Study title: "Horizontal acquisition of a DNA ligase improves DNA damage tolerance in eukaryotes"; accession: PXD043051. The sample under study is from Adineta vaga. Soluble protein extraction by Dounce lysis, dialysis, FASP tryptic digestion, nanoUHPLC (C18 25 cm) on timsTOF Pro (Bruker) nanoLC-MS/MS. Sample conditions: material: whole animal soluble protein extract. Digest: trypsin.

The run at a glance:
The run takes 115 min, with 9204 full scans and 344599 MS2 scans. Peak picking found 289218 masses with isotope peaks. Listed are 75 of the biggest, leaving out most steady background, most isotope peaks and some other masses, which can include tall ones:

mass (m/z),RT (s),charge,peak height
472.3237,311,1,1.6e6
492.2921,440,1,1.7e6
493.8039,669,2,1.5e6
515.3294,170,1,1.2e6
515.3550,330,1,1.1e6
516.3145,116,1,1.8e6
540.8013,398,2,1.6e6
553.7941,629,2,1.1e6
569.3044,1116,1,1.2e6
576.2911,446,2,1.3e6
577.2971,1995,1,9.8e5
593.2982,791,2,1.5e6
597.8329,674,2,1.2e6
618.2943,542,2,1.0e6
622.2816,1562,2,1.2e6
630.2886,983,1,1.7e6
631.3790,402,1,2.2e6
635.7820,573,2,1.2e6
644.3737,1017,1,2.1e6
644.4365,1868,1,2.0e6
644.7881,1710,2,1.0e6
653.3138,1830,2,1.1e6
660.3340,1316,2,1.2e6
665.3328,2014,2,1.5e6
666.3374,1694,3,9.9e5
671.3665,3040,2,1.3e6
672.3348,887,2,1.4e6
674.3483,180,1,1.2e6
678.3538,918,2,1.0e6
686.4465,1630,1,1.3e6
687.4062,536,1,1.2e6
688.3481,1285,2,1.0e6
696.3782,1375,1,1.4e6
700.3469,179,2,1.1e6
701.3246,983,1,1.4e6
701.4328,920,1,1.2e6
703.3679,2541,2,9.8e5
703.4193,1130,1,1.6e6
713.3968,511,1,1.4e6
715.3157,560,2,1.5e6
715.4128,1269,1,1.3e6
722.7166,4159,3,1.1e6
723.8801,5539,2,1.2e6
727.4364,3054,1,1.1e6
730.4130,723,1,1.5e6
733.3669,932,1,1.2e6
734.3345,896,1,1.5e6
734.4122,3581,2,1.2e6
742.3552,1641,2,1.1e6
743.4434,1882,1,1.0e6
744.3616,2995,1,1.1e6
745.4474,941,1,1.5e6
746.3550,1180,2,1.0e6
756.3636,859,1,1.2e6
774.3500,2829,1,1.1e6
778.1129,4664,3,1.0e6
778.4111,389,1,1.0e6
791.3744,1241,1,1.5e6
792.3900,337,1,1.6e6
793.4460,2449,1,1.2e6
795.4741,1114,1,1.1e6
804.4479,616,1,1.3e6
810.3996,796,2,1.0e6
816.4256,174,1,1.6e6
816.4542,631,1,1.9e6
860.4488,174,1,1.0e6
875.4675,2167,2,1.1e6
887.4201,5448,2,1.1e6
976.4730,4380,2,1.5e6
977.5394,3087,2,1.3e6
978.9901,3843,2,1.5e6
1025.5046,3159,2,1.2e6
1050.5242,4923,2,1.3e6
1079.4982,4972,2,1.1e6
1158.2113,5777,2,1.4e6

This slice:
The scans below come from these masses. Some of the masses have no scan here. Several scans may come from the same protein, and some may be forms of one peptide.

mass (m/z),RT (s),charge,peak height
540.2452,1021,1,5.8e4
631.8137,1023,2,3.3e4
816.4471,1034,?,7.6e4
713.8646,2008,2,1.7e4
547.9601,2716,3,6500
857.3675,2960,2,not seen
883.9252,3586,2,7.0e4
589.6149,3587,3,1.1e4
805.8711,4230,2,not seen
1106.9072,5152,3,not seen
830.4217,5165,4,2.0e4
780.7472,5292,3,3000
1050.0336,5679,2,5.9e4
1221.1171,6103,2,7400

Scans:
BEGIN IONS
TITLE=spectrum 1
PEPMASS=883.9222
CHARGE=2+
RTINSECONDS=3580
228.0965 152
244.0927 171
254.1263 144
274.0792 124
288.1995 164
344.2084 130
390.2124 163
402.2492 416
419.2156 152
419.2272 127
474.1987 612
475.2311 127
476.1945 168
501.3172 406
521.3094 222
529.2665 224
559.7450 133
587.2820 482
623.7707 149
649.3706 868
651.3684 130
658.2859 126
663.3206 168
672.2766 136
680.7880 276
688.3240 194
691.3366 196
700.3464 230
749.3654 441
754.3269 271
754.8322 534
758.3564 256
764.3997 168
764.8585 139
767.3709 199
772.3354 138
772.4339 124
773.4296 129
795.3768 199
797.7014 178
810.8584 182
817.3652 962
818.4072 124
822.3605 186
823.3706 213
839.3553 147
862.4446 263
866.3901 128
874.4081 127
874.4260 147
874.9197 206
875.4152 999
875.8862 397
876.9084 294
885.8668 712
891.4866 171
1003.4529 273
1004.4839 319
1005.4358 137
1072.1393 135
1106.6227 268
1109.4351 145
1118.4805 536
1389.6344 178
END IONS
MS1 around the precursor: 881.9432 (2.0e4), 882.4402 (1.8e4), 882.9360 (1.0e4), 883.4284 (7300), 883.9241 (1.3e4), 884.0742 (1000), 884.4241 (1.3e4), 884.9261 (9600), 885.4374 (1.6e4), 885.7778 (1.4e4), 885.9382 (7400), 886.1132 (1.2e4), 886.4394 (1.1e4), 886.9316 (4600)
Sequence: RSDDISE(+14.02)WDQNFIK, probability 80%
Source protein: Uncharacterized protein (EDS130_LOCUS16036, A0A814IIG5, Adineta ricciae), if the peptide is right
Ions assigned:
mz,ion
521.31,y4
649.37,y5
764.40,y6
474.20,b4
587.28,b5
817.37,b7
1003.45,b8
1118.48,b9
559.75,b9(2+)
623.77,b10(2+)
680.79,b11(2+)
754.33,b12(2+)
810.86,b13(2+)
672.28,b11-NH3(2+)
874.92,parent-H2O(2+)
875.42,parent-NH3(2+)

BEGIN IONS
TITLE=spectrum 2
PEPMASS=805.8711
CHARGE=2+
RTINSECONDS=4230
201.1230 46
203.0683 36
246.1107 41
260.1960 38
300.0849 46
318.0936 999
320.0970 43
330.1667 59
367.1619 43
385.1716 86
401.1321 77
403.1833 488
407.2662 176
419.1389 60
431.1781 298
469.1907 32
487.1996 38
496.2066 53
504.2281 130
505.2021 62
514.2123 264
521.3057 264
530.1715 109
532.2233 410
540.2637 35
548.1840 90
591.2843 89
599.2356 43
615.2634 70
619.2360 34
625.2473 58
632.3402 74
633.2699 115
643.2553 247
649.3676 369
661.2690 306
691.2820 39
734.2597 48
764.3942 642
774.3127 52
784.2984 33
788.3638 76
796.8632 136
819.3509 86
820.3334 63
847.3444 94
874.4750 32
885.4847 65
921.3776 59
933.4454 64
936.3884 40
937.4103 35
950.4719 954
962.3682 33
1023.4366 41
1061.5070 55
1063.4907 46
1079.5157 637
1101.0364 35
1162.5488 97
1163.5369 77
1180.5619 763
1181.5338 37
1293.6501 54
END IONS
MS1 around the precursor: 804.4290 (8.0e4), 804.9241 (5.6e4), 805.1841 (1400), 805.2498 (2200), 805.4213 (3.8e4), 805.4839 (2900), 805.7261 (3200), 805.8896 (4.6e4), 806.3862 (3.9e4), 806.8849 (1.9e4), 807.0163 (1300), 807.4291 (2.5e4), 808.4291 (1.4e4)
Sequence: no reliable match

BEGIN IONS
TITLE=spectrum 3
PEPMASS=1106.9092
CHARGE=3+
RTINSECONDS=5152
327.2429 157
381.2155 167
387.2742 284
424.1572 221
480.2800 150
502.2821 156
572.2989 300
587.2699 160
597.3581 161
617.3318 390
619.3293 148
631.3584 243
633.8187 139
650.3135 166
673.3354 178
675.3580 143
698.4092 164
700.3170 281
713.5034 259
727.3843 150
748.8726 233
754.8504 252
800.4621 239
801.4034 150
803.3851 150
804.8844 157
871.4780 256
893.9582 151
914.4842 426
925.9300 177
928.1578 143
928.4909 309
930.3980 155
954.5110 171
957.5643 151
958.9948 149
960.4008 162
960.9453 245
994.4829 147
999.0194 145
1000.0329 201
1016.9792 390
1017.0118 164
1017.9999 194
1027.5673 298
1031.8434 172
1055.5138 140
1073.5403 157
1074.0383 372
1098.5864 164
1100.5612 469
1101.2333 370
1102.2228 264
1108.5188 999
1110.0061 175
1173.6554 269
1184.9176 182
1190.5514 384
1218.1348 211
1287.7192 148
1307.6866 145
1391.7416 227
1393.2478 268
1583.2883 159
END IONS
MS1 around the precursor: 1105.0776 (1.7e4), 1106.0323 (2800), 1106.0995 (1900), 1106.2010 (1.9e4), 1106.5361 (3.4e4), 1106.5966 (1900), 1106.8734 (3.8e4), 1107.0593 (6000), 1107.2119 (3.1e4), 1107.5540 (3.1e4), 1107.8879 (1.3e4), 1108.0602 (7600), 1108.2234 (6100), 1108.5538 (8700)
Sequence: (+42.01)-AYM(+15.99)LPHLHNGWQVDQAILSEEDKVVVIR, probability 90%
Source protein: Thioredoxin-like protein (XAT740_LOCUS9097, A0A814B5H8, Adineta ricciae)
Ions assigned:
mz,ion
387.27,y3
713.50,y6
957.56,y8
1173.66,y10
1218.13,y21(2+)
1391.74,y24(2+)
424.16,b3
803.39,b13(2+)
1016.98,b17(2+)
1073.54,b18(2+)
1108.52,b19-NH3(2+)
1101.23,parent-NH3(3+)
1074.04,b18(2+) iso1

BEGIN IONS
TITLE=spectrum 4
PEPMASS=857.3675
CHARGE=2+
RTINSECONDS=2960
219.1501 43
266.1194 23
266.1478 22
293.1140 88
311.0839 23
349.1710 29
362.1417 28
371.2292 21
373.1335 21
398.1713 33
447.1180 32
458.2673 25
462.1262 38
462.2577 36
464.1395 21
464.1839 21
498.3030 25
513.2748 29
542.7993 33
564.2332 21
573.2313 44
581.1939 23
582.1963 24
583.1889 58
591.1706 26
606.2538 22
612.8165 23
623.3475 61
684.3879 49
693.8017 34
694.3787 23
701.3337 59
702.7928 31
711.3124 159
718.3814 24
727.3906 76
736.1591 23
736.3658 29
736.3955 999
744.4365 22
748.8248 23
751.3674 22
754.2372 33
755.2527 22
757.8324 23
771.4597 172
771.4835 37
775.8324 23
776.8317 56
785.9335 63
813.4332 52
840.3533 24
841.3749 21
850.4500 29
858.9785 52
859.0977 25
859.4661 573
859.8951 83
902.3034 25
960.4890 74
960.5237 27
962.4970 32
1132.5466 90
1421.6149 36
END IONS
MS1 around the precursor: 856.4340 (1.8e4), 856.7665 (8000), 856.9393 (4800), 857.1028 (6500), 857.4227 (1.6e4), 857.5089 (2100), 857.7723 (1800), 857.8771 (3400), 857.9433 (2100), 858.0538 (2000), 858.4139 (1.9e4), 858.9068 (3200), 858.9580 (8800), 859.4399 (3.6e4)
Sequence: YEC(+57.02)EGDFEWTHLK, probability 99%
Source protein: WD repeat-containing protein 82 (EDS130_LOCUS31299, A0A813YP18, Adineta ricciae)
Ions assigned:
mz,ion
498.30,y4
684.39,y5
813.43,y6
960.49,y7
1132.55,y9
1421.61,y11
711.31,y11(2+)
775.83,y12(2+)
293.11,b2
582.20,b4
754.24,b6
702.79,y11-NH3(2+)

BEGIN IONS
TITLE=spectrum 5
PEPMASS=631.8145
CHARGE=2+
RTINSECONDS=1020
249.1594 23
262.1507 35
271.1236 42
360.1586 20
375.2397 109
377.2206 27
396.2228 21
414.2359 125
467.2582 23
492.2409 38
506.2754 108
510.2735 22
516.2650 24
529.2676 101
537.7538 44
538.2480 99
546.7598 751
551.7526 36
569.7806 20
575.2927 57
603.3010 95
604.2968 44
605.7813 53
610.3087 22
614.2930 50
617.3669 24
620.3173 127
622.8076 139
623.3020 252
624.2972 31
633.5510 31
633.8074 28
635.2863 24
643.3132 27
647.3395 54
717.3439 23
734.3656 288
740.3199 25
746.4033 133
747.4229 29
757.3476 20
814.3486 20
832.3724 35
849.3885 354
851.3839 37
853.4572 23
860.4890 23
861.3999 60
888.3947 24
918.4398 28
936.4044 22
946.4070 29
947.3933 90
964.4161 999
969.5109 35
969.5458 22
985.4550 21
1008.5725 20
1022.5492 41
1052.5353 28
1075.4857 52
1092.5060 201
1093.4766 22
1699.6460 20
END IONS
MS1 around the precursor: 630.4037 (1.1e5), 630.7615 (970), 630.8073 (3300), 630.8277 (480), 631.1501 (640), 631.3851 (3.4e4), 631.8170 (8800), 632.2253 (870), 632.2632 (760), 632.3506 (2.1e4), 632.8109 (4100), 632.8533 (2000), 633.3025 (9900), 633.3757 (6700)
Sequence: GIKDDNNMISR, probability 99%
Source protein: a variant or close relative of Uncharacterized protein (EDS130_LOCUS11865, A0A813Z1H0, Adineta ricciae)
Ions assigned:
mz,ion
262.15,y2
375.24,y3
506.28,y4
620.32,y5
734.37,y6
849.39,y7
964.42,y8
1092.51,y9
546.76,y9(2+)
603.30,y10(2+)
414.24,b4
529.27,b5
643.31,b6
757.35,b7
888.39,b8
717.34,y6-NH3
832.37,y7-NH3
946.41,y8-H2O
947.39,y8-NH3
1075.49,y9-NH3
537.75,y9-H2O(2+)
538.25,y9-NH3(2+)
396.22,b4-H2O
740.32,b7-NH3
492.24,b9-H2O(2+)
622.81,parent-H2O(2+)
623.30,parent-NH3(2+)

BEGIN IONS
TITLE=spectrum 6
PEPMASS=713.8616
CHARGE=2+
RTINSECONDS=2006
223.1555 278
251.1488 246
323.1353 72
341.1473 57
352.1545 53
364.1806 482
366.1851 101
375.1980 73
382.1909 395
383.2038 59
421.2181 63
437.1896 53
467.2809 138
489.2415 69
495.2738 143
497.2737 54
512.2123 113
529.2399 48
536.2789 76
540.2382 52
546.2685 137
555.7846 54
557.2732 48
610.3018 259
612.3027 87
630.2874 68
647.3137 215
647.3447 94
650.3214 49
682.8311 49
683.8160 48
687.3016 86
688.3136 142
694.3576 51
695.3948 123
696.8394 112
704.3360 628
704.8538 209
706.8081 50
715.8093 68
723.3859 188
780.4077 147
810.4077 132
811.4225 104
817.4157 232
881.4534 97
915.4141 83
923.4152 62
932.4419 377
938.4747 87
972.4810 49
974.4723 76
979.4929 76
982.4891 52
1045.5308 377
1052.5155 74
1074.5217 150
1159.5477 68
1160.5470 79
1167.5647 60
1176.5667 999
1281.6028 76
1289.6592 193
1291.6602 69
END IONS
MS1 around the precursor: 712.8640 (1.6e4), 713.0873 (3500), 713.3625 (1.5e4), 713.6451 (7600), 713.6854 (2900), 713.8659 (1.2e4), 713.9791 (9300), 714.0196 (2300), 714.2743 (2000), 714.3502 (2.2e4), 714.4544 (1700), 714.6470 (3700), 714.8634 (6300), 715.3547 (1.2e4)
Sequence: HIMIDLGTGNNNK, probability 99%
Source protein: Thioredoxin-like protein (XAT740_LOCUS9097, A0A814B5H8, Adineta ricciae)
Ions assigned:
mz,ion
375.20,y3
489.24,y4
546.27,y5
647.31,y6
704.34,y7
817.42,y8
932.44,y9
1045.53,y10
1176.57,y11
1289.66,y12
251.15,b2
382.19,b3
495.27,b4
610.30,b5
723.39,b6
780.41,b7
881.45,b8
938.47,b9
1052.52,b10
529.24,y5-NH3
630.29,y6-NH3
687.30,y7-NH3
915.41,y9-NH3
1159.55,y11-NH3
364.18,b3-H2O
223.16,a2
467.28,a4
695.39,a6
704.85,parent-H2O(2+)
1160.55,y11-NH3 iso1

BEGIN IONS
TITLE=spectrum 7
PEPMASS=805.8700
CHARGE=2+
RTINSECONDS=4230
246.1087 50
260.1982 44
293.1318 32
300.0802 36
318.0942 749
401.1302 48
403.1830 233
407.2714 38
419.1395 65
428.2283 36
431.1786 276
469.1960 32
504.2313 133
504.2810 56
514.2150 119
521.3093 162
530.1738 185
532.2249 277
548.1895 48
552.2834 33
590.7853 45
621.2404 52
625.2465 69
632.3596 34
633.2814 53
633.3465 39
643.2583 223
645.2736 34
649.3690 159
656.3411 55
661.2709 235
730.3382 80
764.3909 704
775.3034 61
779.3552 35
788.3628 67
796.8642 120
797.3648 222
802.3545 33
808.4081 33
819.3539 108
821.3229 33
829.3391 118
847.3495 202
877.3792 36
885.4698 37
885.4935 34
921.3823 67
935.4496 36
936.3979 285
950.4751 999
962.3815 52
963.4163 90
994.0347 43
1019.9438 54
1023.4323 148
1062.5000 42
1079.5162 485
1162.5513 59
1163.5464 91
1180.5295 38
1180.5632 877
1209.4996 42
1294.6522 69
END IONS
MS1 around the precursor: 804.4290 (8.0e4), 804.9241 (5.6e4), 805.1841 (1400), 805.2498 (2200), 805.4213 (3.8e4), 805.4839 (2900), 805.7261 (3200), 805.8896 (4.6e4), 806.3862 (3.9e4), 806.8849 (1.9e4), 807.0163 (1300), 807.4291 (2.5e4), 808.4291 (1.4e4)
Sequence: no reliable match

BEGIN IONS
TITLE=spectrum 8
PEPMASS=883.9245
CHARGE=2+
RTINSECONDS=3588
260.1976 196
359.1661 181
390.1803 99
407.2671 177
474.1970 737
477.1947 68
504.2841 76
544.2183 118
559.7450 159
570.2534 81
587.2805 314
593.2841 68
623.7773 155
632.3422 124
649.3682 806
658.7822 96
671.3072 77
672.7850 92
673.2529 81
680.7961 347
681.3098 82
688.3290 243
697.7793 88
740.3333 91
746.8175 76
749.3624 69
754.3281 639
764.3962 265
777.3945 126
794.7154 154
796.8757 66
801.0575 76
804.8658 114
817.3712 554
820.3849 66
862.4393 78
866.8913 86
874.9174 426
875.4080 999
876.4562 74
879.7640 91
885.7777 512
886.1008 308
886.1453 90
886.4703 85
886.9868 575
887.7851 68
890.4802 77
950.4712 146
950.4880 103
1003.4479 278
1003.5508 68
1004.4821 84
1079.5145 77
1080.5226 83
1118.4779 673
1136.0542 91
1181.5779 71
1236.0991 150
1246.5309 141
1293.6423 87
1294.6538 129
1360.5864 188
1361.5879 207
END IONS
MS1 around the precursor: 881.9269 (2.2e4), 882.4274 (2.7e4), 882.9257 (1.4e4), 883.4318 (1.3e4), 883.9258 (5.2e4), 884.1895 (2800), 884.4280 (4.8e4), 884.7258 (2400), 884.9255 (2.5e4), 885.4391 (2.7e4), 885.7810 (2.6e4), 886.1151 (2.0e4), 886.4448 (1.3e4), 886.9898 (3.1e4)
Sequence: unidentified

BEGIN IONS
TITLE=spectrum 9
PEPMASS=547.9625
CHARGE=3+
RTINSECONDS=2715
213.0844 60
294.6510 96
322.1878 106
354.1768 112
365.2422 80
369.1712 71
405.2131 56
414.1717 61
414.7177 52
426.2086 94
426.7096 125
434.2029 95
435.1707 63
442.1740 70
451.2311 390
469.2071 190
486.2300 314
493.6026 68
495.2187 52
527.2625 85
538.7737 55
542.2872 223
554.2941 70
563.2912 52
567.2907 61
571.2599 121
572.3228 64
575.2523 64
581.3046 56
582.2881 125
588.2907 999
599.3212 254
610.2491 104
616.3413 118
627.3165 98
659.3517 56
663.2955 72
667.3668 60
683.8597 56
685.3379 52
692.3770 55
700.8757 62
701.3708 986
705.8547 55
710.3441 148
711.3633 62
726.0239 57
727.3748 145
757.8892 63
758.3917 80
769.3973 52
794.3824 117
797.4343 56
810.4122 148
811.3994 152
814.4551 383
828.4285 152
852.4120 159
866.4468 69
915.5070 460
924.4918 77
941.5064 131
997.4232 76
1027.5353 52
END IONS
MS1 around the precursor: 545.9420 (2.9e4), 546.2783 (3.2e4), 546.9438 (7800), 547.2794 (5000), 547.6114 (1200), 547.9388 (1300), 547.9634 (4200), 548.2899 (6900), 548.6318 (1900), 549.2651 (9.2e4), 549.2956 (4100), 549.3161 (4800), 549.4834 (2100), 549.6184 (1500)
Sequence: no confident match

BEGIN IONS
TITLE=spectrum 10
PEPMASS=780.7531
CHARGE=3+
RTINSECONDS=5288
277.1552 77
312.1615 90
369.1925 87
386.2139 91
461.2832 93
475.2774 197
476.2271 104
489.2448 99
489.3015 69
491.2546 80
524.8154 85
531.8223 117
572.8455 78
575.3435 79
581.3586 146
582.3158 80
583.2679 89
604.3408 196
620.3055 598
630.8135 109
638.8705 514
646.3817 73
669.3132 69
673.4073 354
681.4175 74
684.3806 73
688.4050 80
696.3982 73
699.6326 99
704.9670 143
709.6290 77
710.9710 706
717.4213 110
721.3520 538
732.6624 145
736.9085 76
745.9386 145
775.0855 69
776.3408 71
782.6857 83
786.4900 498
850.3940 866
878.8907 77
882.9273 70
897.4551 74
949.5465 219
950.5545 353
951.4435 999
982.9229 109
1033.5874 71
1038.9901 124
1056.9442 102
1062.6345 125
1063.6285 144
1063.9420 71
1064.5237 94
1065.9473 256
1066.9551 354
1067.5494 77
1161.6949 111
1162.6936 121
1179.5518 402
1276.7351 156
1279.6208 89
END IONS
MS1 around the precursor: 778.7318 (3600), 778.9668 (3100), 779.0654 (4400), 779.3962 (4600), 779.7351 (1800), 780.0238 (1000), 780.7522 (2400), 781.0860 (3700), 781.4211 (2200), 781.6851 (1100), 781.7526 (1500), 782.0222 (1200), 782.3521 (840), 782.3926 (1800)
Sequence: no reliable match

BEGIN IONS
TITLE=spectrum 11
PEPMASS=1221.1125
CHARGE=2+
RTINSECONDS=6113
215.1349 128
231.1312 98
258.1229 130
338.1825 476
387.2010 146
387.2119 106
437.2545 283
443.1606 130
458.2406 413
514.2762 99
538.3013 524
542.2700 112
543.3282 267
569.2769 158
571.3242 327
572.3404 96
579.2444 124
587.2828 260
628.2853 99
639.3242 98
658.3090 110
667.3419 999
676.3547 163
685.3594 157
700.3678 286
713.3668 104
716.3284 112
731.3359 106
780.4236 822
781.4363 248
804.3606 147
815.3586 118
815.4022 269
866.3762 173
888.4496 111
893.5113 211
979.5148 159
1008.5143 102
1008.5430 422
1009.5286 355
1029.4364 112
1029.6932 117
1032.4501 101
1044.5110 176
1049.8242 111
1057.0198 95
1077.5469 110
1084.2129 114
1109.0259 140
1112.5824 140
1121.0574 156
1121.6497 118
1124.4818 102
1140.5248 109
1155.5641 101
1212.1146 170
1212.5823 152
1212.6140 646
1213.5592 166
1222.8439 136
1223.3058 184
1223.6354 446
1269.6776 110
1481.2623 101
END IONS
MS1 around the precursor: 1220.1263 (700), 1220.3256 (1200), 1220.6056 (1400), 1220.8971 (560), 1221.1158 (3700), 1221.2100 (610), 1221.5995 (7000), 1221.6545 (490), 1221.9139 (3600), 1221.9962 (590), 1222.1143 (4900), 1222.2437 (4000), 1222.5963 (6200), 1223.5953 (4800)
Sequence: ISWALEDTQEFIDIVETIYR, probability 99%
Source protein: a variant or close relative of Thioredoxin-like protein (XAT740_LOCUS9097, A0A814B5H8, Adineta ricciae)
Ions assigned:
mz,ion
338.18,y2
780.42,y6
893.51,y7
1008.54,y8
1121.06,y18(2+)
387.20,b3
458.24,b4
571.32,b5
700.37,b6
815.40,b7
1044.51,b9
1155.56,y19-H2O(2+)
543.33,a5
1212.11,parent-H2O(2+)
1212.61,parent-NH3(2+)

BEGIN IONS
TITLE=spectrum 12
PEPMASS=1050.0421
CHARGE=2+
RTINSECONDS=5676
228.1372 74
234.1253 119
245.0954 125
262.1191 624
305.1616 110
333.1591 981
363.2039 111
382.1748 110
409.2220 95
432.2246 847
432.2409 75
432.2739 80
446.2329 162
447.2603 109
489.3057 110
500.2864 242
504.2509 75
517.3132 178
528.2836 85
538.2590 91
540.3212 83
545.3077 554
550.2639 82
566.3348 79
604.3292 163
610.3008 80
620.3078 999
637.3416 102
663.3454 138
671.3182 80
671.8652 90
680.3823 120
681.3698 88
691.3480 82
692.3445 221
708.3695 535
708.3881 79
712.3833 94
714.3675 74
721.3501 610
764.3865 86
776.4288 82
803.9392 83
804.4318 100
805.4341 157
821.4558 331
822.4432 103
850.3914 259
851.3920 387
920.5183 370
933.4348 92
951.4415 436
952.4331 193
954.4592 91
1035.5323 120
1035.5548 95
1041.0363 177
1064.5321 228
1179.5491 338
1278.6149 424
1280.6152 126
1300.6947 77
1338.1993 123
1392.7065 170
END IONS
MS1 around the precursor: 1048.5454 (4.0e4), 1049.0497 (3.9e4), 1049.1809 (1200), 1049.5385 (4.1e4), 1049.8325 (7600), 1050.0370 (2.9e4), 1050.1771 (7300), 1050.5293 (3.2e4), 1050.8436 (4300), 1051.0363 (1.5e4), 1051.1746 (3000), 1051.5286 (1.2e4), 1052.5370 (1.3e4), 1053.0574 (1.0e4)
Sequence: no confident match

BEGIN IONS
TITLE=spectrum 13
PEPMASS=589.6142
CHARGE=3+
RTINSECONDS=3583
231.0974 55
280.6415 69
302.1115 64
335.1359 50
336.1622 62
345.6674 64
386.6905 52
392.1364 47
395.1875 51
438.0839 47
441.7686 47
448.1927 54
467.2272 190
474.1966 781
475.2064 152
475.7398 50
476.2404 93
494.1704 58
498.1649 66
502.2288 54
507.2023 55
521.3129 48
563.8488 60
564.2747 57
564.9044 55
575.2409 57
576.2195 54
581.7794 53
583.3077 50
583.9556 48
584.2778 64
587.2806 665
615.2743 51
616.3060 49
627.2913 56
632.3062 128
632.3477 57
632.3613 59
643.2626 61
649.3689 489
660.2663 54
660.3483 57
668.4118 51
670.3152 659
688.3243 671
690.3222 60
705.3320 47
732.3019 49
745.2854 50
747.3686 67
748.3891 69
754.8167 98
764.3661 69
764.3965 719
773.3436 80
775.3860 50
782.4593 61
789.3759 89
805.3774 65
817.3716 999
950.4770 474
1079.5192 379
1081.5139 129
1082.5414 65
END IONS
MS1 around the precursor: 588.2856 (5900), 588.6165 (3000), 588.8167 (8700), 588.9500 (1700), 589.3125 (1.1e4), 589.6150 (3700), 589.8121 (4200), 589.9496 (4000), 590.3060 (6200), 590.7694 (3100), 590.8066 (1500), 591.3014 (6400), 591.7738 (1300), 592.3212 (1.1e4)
Sequence: unknown

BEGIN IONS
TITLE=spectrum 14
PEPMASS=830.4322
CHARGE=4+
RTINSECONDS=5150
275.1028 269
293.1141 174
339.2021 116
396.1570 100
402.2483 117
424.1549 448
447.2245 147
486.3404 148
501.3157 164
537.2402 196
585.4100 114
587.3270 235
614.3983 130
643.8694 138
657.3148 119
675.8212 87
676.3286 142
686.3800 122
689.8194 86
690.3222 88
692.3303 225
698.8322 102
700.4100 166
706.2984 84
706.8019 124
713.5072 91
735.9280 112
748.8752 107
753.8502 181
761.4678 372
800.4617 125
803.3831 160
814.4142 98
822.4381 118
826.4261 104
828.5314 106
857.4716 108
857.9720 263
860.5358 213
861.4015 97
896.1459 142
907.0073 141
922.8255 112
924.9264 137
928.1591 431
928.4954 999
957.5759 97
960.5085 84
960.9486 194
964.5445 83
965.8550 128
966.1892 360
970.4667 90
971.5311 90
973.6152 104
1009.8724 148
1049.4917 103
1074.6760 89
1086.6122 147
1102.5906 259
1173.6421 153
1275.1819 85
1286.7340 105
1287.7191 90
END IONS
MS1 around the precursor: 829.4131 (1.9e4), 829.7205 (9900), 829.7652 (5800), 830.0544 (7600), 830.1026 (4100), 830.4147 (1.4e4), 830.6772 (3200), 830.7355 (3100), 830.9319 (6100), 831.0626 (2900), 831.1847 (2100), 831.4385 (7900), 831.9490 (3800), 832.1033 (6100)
Same neutral mass as scan 3, in a different charge state and at about the same time. Shared peaks include that scan's b3, b13(2+), y6, y8 and y10.
Sequence: (+42.01)-AYM(+15.99)LPHLHNGWQVDQAILSEEDKVVVIR, probability 99%
Source protein: Thioredoxin-like protein (XAT740_LOCUS9097, A0A814B5H8, Adineta ricciae)
Ions assigned:
mz,ion
486.34,y4
585.41,y5
713.51,y6
828.53,y7
957.58,y8
1086.61,y9
1173.64,y10
587.33,y10(2+)
1286.73,y11
643.87,y11(2+)
700.41,y12(2+)
735.93,y13(2+)
857.47,y15(2+)
907.01,y16(2+)
928.16,y24(3+)
965.86,y25(3+)
424.15,b3
537.24,b4
689.82,b11(2+)
753.85,b12(2+)
803.38,b13(2+)
924.93,b15(2+)
396.16,a3
690.32,b11(2+) iso1
928.50,y24(3+) iso1
966.19,y25(3+) iso1

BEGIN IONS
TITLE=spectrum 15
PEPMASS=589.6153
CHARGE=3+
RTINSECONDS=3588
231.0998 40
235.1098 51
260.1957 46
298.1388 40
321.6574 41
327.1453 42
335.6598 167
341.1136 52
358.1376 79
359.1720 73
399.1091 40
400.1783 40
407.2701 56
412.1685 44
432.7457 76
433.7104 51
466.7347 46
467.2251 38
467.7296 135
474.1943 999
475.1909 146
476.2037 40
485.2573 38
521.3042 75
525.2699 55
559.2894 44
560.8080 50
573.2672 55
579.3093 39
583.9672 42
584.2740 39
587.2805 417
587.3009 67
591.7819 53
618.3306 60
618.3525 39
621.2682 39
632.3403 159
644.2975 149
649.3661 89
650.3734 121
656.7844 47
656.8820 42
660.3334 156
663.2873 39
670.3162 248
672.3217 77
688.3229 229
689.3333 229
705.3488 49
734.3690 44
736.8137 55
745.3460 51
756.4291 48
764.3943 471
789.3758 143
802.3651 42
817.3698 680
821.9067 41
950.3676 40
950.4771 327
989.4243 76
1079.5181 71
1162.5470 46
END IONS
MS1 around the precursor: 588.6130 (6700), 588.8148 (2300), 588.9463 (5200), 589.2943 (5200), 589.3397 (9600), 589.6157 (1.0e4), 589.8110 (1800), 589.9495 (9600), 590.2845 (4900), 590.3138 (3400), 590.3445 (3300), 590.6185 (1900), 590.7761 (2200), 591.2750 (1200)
Sequence: none found

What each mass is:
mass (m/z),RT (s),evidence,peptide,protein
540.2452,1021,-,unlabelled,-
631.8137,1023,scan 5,GIKDDNNMISR,a variant or close relative of Uncharacterized protein (A0A813Z1H0)
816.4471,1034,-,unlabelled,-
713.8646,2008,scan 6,HIMIDLGTGNNNK,Thioredoxin-like protein (A0A814B5H8)
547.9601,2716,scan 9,unlabelled,-
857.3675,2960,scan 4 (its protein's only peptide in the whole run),YEC(+57.02)EGDFEWTHLK,WD repeat-containing protein 82 (A0A813YP18) (rests on one peptide)
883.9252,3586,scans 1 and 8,RSDDISE(+14.02)WDQNFIK (uncertain),"Uncharacterized protein (A0A814IIG5), if the peptide is right"
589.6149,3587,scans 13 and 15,unlabelled,-
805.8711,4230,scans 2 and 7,unlabelled,-
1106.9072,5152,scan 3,(+42.01)-AYM(+15.99)LPHLHNGWQVDQAILSEEDKVVVIR,Thioredoxin-like protein (A0A814B5H8)
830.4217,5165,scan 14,(+42.01)-AYM(+15.99)LPHLHNGWQVDQAILSEEDKVVVIR,Thioredoxin-like protein (A0A814B5H8)
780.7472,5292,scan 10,unlabelled,-
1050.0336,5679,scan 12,unlabelled,-
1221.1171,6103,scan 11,ISWALEDTQEFIDIVETIYR,a variant or close relative of Thioredoxin-like protein (A0A814B5H8)

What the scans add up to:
- Scans 3, 6, 11 and 14: 3 peptides of Thioredoxin-like protein (XAT740_LOCUS9097, A0A814B5H8, Adineta ricciae) or of its close relatives.